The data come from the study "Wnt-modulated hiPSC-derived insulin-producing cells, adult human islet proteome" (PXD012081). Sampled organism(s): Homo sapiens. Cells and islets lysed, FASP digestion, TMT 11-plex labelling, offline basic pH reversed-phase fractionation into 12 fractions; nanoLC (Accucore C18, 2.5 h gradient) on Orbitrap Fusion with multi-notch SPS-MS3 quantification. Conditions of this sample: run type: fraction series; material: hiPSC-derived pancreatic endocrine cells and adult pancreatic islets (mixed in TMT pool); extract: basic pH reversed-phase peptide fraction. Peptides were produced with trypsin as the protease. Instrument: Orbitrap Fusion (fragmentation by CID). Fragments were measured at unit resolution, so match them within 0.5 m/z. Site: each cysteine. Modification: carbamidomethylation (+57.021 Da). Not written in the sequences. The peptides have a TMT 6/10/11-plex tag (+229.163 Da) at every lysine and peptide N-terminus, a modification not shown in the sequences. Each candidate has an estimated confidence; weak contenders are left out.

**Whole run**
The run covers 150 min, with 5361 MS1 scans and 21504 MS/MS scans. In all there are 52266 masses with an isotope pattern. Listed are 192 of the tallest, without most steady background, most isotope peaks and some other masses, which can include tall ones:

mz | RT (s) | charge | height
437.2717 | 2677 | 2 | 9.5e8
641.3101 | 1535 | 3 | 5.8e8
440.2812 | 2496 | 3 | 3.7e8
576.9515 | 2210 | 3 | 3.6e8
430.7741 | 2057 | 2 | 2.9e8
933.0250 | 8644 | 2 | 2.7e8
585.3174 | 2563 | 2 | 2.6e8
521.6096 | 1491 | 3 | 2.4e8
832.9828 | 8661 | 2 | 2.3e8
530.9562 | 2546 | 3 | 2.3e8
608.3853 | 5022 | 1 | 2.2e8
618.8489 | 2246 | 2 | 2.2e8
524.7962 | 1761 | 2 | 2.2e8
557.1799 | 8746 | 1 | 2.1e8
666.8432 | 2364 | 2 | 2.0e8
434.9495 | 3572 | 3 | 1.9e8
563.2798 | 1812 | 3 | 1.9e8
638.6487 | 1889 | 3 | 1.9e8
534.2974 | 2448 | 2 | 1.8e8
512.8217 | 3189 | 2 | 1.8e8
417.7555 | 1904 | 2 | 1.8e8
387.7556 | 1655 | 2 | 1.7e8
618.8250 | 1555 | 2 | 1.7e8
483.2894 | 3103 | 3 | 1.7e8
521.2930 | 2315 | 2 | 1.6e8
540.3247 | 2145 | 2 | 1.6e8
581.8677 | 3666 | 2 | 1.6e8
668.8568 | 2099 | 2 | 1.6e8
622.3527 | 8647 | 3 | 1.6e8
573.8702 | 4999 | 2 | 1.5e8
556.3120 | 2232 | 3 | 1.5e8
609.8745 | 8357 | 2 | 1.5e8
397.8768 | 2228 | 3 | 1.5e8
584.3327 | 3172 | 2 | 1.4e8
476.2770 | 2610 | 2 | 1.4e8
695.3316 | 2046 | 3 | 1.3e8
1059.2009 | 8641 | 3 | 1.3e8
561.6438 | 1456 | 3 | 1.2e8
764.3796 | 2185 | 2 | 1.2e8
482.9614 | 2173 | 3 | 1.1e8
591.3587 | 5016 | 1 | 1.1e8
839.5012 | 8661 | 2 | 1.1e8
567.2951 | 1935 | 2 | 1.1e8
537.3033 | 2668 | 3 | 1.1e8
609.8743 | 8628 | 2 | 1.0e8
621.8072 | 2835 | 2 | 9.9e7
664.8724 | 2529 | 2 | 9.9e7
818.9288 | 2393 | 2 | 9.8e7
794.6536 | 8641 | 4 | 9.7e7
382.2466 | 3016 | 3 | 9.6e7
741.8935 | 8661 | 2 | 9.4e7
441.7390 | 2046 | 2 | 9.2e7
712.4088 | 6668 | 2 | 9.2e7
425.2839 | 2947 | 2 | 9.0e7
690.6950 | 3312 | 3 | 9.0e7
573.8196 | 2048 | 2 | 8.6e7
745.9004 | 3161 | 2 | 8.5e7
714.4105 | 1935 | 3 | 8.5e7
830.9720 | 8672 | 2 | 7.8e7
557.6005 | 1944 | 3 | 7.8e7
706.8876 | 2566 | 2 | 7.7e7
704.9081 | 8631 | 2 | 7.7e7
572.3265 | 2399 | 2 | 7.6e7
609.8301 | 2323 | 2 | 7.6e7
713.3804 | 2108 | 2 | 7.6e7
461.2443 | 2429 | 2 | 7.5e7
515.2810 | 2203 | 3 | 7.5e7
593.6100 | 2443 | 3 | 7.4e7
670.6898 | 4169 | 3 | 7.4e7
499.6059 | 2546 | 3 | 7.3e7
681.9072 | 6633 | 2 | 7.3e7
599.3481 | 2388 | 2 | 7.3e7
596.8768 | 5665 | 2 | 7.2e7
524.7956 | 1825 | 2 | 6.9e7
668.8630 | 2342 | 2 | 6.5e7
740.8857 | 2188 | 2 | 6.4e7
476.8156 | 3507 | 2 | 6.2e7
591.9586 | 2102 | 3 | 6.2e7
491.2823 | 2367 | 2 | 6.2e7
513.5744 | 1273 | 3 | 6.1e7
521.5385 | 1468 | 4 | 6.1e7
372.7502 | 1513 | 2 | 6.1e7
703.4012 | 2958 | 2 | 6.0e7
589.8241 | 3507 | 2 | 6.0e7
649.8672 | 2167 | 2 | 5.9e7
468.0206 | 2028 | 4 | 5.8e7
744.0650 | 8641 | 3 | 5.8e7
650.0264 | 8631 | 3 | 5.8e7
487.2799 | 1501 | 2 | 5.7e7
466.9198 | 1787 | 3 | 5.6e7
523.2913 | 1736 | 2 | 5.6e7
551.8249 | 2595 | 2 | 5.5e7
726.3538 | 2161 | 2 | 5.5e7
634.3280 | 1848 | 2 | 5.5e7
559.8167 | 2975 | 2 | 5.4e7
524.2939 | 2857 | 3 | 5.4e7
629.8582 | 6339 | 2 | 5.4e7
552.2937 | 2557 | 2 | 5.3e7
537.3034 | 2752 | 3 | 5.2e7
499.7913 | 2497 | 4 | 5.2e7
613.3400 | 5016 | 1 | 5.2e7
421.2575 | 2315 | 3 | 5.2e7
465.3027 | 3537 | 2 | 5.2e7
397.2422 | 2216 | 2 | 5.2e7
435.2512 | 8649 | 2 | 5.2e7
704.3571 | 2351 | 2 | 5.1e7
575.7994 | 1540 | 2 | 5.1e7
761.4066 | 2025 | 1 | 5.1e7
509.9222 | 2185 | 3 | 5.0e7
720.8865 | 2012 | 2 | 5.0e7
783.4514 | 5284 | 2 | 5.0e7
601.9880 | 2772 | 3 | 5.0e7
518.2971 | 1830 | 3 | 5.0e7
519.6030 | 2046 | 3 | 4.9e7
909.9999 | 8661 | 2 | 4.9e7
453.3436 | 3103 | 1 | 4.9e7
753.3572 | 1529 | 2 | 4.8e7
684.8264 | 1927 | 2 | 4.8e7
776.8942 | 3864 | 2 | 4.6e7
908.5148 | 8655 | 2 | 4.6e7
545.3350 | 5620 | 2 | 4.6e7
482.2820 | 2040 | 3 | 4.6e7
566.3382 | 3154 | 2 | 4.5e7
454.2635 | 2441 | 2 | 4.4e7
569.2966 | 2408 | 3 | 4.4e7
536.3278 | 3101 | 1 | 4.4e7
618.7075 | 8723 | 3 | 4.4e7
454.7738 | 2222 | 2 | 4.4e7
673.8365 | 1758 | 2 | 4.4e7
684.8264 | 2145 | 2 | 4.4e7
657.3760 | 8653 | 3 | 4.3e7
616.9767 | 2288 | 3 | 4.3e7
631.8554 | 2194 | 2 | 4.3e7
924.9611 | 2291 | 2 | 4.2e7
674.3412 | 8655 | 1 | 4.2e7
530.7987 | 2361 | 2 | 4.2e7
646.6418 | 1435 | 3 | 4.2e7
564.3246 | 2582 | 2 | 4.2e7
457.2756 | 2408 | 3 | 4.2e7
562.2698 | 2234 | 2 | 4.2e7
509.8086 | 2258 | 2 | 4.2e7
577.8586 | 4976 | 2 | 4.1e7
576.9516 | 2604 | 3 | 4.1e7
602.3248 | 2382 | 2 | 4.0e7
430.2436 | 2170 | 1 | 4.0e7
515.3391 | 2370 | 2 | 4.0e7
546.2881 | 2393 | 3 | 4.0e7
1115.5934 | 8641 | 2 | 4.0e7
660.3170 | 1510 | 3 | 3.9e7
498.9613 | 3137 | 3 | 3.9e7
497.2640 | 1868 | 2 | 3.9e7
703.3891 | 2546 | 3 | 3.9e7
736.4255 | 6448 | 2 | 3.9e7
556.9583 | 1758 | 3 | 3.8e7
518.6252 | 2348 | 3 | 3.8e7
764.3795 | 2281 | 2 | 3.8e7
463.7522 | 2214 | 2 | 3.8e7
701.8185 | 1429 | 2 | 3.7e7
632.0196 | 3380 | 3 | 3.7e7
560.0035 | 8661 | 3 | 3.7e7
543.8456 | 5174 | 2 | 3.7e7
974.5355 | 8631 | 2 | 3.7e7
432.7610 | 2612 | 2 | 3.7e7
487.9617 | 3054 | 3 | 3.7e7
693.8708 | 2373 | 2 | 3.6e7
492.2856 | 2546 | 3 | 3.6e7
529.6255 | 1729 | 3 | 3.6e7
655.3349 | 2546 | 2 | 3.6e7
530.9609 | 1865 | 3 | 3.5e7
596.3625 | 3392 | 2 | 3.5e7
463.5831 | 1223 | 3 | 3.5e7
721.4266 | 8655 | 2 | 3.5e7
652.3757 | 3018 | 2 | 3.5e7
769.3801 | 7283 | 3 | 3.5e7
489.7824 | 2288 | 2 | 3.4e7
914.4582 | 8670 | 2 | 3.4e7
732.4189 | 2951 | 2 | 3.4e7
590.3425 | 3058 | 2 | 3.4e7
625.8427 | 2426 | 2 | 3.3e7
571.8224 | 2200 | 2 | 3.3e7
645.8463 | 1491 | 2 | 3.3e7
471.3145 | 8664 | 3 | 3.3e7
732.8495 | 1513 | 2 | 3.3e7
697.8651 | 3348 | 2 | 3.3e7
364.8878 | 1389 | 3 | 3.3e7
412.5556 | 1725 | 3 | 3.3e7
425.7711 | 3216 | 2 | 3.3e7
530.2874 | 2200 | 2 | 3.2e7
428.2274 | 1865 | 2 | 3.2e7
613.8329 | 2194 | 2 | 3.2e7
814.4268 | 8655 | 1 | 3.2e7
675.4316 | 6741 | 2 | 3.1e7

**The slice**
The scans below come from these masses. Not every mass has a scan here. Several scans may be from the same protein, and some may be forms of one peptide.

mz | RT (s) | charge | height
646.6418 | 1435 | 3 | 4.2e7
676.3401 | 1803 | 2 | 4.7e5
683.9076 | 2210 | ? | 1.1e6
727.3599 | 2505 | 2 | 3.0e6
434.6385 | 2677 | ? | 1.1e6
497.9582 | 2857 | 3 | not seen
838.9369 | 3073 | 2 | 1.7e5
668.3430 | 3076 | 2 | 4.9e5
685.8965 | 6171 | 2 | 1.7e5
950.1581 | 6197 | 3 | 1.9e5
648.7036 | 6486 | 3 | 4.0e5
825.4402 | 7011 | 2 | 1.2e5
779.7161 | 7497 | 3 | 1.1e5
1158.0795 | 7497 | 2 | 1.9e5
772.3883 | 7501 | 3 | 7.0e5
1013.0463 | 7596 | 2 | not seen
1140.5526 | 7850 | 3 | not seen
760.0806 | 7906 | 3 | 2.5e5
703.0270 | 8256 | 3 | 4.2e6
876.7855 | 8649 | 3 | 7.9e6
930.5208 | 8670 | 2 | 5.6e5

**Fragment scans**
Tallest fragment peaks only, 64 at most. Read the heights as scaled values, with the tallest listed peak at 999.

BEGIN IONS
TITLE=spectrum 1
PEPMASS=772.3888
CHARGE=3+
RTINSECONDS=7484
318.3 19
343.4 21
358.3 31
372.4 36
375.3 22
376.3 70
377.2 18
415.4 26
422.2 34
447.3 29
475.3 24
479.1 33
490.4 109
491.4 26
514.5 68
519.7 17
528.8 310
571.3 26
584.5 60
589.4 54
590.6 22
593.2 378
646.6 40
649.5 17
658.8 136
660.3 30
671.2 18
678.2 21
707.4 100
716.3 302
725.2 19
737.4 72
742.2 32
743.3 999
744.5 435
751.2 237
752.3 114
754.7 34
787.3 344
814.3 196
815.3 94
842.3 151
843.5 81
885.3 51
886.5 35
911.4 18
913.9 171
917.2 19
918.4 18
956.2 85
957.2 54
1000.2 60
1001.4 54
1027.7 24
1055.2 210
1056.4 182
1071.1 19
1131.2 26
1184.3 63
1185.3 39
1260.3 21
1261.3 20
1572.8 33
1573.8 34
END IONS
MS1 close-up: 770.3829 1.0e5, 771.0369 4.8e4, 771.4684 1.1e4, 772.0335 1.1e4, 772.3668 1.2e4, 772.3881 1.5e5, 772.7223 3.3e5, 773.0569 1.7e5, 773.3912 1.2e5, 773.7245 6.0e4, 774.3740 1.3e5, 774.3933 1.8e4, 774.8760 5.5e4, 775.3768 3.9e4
Matches:
1. GQVGGDVNVEMDAAPGVDLSR (firm)
Assignments: 814.3 is y8, 885.3 is y9, 1000.2 is y10, 1131.2 is y11, 1260.3 is y12, 737.4 is y14 2+, 571.3 is b4, 842.3 is b7, 956.2 is b8, 1055.2 is b9, 1184.3 is b10, 593.2 is b10 2+, 658.8 is b11 2+, 751.2 is b13 2+, 913.9 is b17 2+, 742.2 is b13-H2O 2+, 743.3 is y7 or b6, 787.3 is y15 2+ or b14 2+, 815.3 is y8 13C, 843.5 is b7 13C, 886.5 is y9 13C, 957.2 is b8 13C, 1185.3 is b10 13C, 1261.3 is y12 13C

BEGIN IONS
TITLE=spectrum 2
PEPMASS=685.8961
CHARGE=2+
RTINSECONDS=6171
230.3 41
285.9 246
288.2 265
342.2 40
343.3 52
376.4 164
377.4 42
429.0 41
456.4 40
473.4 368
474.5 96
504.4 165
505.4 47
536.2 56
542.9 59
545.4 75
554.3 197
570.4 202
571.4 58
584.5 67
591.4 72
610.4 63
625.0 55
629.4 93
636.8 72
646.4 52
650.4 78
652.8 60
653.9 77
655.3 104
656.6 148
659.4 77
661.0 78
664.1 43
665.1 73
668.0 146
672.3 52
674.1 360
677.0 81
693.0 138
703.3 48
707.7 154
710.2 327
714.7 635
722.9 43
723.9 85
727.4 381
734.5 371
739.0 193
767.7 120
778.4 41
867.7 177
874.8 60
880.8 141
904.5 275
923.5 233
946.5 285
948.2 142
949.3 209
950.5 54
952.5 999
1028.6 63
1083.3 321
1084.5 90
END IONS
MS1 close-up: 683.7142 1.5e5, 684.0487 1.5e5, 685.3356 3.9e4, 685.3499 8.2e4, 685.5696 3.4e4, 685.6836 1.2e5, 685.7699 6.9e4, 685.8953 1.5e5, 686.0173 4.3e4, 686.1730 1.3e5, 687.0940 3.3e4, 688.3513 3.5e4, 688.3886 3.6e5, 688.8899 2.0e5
Matches:
1. LLQAPDTDLR (good)
Assignments: 288.2 is y2, 504.4 is y4, 1028.6 is y9, 343.3 is b1, 456.4 is b2, 584.5 is b3, 655.3 is b4, 867.7 is b6, 734.5 is b5-H2O, 677.0 is precursor-H2O 2+, 505.4 is y4 13C

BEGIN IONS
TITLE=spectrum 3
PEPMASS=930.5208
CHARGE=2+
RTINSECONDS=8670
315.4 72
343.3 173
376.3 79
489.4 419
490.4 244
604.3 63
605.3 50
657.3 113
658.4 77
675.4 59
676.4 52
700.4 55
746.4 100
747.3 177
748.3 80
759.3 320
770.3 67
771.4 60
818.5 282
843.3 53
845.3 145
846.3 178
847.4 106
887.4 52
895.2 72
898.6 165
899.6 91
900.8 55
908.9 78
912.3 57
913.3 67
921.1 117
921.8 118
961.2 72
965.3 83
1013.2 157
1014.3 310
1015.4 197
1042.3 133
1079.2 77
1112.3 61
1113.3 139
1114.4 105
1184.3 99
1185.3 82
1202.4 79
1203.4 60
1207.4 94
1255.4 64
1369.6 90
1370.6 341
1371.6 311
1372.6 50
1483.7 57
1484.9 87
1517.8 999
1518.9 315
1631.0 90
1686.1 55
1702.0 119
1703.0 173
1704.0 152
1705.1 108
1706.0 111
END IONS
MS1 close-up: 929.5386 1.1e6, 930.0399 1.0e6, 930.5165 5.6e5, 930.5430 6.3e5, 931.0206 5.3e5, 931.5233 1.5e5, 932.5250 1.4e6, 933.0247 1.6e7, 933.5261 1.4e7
Matches:
1. LPGGVQNFPQFSALR (good)
Assignments: 818.5 is y7, 965.3 is y8, 1207.4 is y10, 604.3 is y10 2+, 1517.8 is y14, 759.3 is y14 2+, 343.3 is b1, 1686.1 is b14, 1483.7 is b12-H2O, 1484.9 is b12-NH3, 315.4 is a1, 921.8 is precursor-H2O 2+, 1518.9 is y14 13C

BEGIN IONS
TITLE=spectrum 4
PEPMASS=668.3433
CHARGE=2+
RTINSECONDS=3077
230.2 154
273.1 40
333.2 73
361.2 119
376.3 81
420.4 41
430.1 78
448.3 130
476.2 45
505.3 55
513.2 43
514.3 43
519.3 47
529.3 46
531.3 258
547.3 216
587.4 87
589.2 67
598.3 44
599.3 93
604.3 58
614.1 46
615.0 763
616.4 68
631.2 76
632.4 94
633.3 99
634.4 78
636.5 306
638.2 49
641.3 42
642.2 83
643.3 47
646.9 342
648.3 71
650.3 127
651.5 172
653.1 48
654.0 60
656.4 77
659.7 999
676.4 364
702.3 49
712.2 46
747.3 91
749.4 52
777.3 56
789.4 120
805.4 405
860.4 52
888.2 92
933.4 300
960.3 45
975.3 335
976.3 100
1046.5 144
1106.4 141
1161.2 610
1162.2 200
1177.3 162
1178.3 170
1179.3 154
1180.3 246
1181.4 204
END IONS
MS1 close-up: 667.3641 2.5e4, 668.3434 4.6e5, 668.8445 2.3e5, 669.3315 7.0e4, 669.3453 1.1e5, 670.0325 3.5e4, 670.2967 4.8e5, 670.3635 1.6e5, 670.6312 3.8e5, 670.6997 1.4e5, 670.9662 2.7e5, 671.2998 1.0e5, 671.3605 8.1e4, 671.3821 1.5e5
Matches:
1. MSVEEQIDR (firm)
Assignments: 531.3 is y4, 789.4 is y6, 888.2 is y7, 975.3 is y8, 361.2 is b1, 448.3 is b2, 547.3 is b3, 676.4 is b4, 805.4 is b5, 933.4 is b6, 1046.5 is b7, 273.1 is y2-NH3, 513.2 is y4-H2O, 529.3 is b3-H2O, 333.2 is a1, 420.4 is a2, 519.3 is a3, 648.3 is a4, 777.3 is a5, 659.7 is precursor-H2O 2+, 976.3 is y8 13C

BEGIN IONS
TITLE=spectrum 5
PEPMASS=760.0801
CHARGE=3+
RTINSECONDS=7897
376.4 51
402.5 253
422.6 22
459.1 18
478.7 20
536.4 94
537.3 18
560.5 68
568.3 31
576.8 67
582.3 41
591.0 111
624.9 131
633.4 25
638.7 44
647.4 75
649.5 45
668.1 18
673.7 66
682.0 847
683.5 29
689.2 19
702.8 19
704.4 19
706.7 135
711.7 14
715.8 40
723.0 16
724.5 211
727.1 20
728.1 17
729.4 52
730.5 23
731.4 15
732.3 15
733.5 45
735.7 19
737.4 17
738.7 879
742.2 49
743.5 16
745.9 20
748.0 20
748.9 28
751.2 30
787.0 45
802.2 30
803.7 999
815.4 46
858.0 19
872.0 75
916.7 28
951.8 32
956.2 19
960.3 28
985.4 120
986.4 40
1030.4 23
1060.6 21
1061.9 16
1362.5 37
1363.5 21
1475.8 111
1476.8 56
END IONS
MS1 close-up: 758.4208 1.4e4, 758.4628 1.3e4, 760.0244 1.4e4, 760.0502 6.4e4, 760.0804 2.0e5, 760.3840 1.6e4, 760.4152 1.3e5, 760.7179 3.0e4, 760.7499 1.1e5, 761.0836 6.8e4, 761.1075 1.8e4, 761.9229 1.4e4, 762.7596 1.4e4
Matches:
1. RQAEEIYENIPGLCK (firm)
Assignments: 376.4 is y1, 536.4 is y2, 649.5 is y3, 706.7 is y4, 803.7 is y5, 402.5 is y5 2+, 916.7 is y6, 422.6 is b5 2+, 560.5 is b7 2+, 624.9 is b8 2+, 682.0 is b9 2+, 1475.8 is b10, 738.7 is b10 2+, 787.0 is b11 2+, 872.0 is b13 2+, 537.3 is y2 13C, 1476.8 is b10 13C

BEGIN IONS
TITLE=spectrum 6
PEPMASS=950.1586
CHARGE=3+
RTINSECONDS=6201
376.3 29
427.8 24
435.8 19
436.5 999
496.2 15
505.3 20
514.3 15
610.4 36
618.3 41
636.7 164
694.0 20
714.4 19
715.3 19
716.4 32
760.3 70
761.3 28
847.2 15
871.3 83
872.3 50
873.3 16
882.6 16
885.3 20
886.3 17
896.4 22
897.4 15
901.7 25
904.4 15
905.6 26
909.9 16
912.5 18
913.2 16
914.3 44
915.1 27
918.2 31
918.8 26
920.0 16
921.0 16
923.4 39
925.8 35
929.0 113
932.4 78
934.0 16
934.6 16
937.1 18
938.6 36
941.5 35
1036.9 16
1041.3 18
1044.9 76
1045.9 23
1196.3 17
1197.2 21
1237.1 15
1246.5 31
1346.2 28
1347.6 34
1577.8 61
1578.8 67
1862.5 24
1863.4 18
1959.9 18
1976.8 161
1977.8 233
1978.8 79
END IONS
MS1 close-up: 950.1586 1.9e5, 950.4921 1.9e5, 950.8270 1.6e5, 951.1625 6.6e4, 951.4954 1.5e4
Matches:
1. QVTSN(+0.98)SLSGTQEDGLDDPRLEK (fair)
2. Q(+0.98)VTSNSLSGTQEDGLDDPRLEK (speculative)
Localization is not certain.
Assignments for the leading candidate: 376.3 is y1, 505.3 is y2, 618.3 is y3, 871.3 is y5, 436.5 is y5 2+, 636.7 is y9 2+, 694.0 is y10 2+, 901.7 is y14 2+, 1044.9 is y17 2+, 1246.5 is y21 2+, 760.3 is b5, 1577.8 is b13, 1977.8 is b17, 761.3 is b5 13C, 872.3 is y5 13C, 1578.8 is b13 13C, 1978.8 is b17 13C

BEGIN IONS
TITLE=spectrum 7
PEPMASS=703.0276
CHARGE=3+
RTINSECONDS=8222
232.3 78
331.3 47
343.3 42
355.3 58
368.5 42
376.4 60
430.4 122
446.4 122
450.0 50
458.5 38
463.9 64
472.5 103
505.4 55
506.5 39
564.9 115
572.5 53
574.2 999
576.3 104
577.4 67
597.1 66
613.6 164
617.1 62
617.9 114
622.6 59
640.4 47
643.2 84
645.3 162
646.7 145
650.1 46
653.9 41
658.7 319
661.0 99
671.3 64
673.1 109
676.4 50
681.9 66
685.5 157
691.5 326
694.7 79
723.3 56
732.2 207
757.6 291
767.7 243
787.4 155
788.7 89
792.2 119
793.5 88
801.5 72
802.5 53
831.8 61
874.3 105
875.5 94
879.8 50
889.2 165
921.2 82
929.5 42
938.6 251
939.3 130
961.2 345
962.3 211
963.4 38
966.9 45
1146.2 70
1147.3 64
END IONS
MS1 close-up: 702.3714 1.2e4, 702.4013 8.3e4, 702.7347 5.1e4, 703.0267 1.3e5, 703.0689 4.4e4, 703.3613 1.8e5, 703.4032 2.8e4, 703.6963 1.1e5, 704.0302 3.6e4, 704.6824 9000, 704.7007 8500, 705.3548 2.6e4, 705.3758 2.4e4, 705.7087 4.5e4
Matches:
1. LSPPYSSPQEFAQDVGR (firm)
Assignments: 232.3 is y2, 331.3 is y3, 446.4 is y4, 574.2 is y5, 645.3 is y6, 792.2 is y7, 921.2 is y8, 617.1 is y11 2+, 661.0 is y12 2+, 343.3 is b1, 430.4 is b2, 787.4 is b5, 961.2 is b7, 658.7 is b10 2+, 732.2 is b11 2+, 767.7 is b12 2+, 889.2 is b14 2+, 938.6 is b15 2+, 966.9 is b16 2+, 564.9 is y10-H2O 2+, 929.5 is b15-H2O 2+, 962.3 is b7 13C

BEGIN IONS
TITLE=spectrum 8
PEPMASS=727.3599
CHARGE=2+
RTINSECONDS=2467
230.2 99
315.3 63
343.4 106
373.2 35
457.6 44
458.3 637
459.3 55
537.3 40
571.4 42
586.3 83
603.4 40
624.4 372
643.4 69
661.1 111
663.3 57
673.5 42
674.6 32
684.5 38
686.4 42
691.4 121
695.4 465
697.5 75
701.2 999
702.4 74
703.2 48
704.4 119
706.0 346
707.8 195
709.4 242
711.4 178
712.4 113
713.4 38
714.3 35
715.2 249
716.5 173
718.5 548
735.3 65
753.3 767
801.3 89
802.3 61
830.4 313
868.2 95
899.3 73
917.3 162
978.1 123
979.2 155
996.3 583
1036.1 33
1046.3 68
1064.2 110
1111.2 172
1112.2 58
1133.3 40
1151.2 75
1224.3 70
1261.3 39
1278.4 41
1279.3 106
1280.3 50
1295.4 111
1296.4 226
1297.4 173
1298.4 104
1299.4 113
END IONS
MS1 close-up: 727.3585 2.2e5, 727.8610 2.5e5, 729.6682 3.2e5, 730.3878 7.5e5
Matches:
1. LDQDESFSQR (firm)
Assignments: 537.3 is y4, 624.4 is y5, 753.3 is y6, 996.3 is y8, 343.4 is b1, 458.3 is b2, 586.3 is b3, 701.2 is b4, 830.4 is b5, 917.3 is b6, 373.2 is y3-NH3, 735.3 is y6-H2O, 315.3 is a1, 718.5 is precursor-H2O 2+, 459.3 is b2 13C

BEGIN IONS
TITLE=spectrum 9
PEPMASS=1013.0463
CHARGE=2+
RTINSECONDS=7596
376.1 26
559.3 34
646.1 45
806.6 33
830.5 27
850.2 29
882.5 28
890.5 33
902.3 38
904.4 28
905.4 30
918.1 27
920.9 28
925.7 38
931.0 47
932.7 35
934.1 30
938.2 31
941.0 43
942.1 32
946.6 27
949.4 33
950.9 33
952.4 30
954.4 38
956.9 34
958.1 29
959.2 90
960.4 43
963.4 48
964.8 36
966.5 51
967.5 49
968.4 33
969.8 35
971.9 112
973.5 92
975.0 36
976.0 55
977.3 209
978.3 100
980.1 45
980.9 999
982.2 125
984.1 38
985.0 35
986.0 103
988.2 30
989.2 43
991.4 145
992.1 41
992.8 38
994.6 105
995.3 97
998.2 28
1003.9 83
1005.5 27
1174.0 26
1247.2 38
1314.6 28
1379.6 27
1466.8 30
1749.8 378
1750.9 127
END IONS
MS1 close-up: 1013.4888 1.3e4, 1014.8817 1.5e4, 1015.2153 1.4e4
Matches:
1. ISESPSEIM(+15.99)ESLTK (good)
Assignments: 376.1 is y1, 806.6 is y5, 1466.8 is y11, 559.3 is b3, 830.5 is b6, 959.2 is b7, 1003.9 is precursor-H2O 2+, 960.4 is b7 13C

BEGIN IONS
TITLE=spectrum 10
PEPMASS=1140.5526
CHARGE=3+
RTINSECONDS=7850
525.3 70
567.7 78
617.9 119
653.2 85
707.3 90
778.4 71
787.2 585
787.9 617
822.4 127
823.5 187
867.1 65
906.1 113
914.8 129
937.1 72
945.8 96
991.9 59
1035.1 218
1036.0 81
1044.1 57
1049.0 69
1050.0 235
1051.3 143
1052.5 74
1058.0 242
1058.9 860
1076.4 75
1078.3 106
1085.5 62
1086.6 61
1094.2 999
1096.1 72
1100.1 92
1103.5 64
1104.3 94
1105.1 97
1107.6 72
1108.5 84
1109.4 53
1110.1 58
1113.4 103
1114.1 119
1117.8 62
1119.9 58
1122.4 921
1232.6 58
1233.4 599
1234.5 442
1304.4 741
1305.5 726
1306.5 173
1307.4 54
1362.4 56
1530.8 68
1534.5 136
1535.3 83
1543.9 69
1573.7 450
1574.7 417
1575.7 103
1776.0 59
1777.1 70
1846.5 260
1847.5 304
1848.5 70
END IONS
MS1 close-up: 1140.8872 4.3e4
Matches:
1. SGSTSSGLEVVAPEGTSAPGGGPGTLDDSATICR (good)
Assignments: 707.3 is y6, 937.1 is y8, 653.2 is y12 2+, 1362.4 is y13, 1573.7 is y16, 787.2 is y16 2+, 945.8 is y20 2+, 1058.9 is y22 2+, 1094.2 is y23 2+, 906.1 is b8, 1035.1 is b9, 1233.4 is b11, 1304.4 is b12, 1846.5 is b18, 1058.0 is b22 2+, 914.8 is b18-H2O 2+, 991.9 is b20-H2O 2+, 1534.5 is b32-H2O 2+ or b32-NH3 2+, 1036.0 is b9 13C, 1234.5 is b11 13C, 1574.7 is y16 13C, 1847.5 is b18 13C

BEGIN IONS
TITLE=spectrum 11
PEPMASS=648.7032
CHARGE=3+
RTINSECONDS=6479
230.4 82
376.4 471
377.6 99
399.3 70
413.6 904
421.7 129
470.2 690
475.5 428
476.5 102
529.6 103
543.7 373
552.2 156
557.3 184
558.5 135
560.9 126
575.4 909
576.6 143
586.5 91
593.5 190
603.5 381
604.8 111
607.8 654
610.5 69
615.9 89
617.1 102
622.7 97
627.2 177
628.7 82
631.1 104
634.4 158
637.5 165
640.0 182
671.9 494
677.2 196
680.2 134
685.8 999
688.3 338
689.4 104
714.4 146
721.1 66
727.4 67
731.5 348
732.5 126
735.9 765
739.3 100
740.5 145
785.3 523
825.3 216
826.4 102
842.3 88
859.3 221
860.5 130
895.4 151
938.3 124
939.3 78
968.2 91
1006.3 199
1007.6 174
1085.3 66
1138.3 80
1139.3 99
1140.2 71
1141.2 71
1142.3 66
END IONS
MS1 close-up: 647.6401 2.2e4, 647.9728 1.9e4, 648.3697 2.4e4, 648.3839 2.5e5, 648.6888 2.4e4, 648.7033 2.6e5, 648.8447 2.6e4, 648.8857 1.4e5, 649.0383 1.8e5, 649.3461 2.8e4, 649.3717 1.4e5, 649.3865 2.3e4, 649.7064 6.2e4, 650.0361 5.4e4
Matches:
1. TEDIHLFQQQVK (firm)
Assignments: 376.4 is y1, 475.5 is y2, 603.5 is y3, 731.5 is y4, 859.3 is y5, 685.8 is y9 2+, 575.4 is b3, 688.3 is b4, 825.3 is b5, 413.6 is b5 2+, 470.2 is b6 2+, 543.7 is b7 2+, 607.8 is b8 2+, 785.3 is b11 2+, 586.5 is y3-NH3, 714.4 is y4-NH3, 557.3 is b3-H2O, 377.6 is y1 13C, 476.5 is y2 13C, 576.6 is b3 13C, 689.4 is b4 13C, 732.5 is y4 13C, 826.4 is b5 13C

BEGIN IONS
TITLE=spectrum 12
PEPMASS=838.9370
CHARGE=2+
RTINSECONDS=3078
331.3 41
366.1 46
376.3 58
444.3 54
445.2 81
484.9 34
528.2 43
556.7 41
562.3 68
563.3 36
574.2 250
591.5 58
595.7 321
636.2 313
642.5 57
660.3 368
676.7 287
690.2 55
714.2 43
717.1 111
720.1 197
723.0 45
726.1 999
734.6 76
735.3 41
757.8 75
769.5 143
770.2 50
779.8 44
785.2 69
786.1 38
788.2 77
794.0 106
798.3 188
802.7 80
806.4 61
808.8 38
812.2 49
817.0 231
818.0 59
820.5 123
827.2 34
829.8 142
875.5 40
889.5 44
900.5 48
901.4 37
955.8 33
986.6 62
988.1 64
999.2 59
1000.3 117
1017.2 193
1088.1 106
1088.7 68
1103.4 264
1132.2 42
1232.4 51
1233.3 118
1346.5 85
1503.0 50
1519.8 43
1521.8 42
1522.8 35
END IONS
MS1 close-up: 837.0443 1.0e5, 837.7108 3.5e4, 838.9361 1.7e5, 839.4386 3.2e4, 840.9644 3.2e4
Matches:
1. TITDQSLDEAQAR (firm)
Assignments: 445.2 is y4, 574.2 is y5, 889.5 is y8, 1017.2 is y9, 1233.3 is y11, 1346.5 is y12, 444.3 is b2, 660.3 is b4, 788.2 is b5, 875.5 is b6, 1103.4 is b8, 1232.4 is b9, 785.2 is y7-NH3, 999.2 is y9-H2O, 1000.3 is y9-NH3, 770.2 is b5-H2O, 829.8 is precursor-H2O 2+, 786.1 is y7-NH3 13C

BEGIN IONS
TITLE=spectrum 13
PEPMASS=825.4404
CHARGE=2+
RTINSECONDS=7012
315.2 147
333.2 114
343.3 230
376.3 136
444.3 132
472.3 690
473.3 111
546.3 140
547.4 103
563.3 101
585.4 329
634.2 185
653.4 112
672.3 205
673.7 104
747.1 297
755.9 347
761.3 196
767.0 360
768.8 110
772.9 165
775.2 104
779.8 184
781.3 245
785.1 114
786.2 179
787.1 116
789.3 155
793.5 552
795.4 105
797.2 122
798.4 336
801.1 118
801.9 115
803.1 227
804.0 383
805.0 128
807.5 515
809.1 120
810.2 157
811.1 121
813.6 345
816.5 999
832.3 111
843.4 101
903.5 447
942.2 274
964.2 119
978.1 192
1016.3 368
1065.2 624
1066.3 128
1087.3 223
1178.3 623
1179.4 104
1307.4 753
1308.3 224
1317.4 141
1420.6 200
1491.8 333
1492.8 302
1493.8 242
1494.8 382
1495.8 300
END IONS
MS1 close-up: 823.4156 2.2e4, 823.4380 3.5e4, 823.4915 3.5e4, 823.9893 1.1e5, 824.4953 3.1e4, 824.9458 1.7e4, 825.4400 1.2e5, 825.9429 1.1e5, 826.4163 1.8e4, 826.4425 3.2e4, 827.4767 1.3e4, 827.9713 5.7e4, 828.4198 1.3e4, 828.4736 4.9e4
Matches:
1. IEISCALATEASR (firm)
Assignments: 563.3 is y5, 634.2 is y6, 747.1 is y7, 978.1 is y9, 1065.2 is y10, 1178.3 is y11, 1307.4 is y12, 343.3 is b1, 472.3 is b2, 585.4 is b3, 672.3 is b4, 832.3 is b5, 903.5 is b6, 1016.3 is b7, 1087.3 is b8, 1317.4 is b10, 315.2 is a1, 444.3 is a2, 816.5 is precursor-H2O 2+, 473.3 is b2 13C, 1066.3 is y10 13C, 1179.4 is y11 13C, 1308.3 is y12 13C

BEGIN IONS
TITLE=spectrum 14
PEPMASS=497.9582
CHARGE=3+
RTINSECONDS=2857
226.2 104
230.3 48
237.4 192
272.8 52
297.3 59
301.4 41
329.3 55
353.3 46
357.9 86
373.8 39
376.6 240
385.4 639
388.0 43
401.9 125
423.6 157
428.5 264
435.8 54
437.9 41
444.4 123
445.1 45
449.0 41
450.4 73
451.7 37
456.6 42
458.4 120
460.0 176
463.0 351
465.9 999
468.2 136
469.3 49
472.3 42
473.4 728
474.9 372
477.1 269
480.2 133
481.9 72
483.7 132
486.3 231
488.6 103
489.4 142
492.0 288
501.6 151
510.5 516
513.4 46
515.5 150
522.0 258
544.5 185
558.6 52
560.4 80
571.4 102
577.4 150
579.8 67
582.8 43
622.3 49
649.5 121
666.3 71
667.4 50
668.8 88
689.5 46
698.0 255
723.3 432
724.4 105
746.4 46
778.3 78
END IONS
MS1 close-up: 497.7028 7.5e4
Matches:
1. GATYTPQAPK (firm)
Assignments: 473.4 is y2, 237.4 is y2 2+, 544.5 is y3, 385.4 is y5 2+, 622.3 is b4, 723.3 is b5, 474.9 is b7 2+, 510.5 is b8 2+, 401.9 is b6-H2O 2+, 465.9 is b7-H2O 2+, 501.6 is b8-H2O 2+, 724.4 is b5 13C

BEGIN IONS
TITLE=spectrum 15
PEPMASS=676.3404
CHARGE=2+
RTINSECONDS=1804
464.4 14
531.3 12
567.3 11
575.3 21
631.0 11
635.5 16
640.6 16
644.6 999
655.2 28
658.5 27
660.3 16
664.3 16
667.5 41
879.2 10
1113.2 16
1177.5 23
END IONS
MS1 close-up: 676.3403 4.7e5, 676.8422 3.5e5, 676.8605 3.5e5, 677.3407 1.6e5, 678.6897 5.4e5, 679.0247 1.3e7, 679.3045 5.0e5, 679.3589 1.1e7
Matches:
1. M(+15.99)SVEEQIDR (good)
Assignments: 1177.5 is b8, 667.5 is precursor-H2O 2+

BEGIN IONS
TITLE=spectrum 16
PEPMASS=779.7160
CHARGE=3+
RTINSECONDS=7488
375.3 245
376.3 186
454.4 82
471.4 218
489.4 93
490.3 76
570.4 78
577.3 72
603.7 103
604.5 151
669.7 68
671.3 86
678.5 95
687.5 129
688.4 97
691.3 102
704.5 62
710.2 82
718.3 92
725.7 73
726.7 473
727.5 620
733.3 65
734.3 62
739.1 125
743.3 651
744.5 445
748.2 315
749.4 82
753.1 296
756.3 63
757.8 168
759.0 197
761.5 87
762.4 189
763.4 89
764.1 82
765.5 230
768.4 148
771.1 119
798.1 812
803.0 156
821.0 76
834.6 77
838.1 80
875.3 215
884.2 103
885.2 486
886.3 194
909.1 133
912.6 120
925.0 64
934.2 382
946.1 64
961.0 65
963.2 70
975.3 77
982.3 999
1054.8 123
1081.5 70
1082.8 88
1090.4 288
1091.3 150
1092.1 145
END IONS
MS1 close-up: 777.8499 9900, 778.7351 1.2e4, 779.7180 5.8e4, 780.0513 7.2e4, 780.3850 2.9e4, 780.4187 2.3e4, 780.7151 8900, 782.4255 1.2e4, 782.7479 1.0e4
Matches: unknown

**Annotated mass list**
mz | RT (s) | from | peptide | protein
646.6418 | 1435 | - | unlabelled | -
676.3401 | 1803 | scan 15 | M(+15.99)SVEEQIDR | PLEKHA6
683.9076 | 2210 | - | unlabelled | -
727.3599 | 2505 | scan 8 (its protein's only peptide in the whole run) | LDQDESFSQR | APAF1 (rests on one peptide)
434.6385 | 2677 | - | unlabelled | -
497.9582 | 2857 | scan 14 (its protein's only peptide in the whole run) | GATYTPQAPK | PLEKHO1 (rests on one peptide)
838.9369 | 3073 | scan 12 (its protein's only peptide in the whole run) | TITDQSLDEAQAR | PBX1 (rests on one peptide)
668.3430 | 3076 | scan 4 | MSVEEQIDR | PLEKHA6
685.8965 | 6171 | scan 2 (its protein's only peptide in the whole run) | LLQAPDTDLR | SORCS1 (rests on one peptide)
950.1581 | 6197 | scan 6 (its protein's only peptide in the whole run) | QVTSN(+0.98)SLSGTQEDGLDDPRLEK (site uncertain) | LRPAP1 (rests on one peptide)
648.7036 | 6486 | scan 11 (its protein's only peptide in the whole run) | TEDIHLFQQQVK | C3orf38 (rests on one peptide)
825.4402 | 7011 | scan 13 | IEISCALATEASR | PLEKHA6
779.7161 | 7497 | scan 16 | unlabelled | -
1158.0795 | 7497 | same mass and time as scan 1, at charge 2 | GQVGGDVNVEMDAAPGVDLSR | KRT14 (or a close relative), a contaminant
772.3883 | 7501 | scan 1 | GQVGGDVNVEMDAAPGVDLSR | KRT14 (or a close relative), a contaminant
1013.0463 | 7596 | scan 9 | ISESPSEIM(+15.99)ESLTK | HUWE1
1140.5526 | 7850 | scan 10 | SGSTSSGLEVVAPEGTSAPGGGPGTLDDSATICR | TRIM28
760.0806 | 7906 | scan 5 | RQAEEIYENIPGLCK | RANBP6
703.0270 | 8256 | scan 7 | LSPPYSSPQEFAQDVGR | TRIM28
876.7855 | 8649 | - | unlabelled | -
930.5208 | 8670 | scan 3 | LPGGVQNFPQFSALR | HUWE1

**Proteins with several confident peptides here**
- Scans 3 and 9: 2 peptides of E3 ubiquitin-protein ligase HUWE1 (HUWE1, Q7Z6Z7). These scans cover residues 232-245 and 1226-1240 of its 4374 residues.
- Scans 4, 13 and 15: 2 peptides of Pleckstrin homology domain-containing family A member 6 (PLEKHA6, Q9Y2H5). These scans cover residues 819-827 and 992-1004 of its 1048 residues.
- Scans 7 and 10: 2 peptides of Transcription intermediary factor 1-beta (TRIM28, Q13263). These scans cover residues 596-629 and 751-767 of its 835 residues.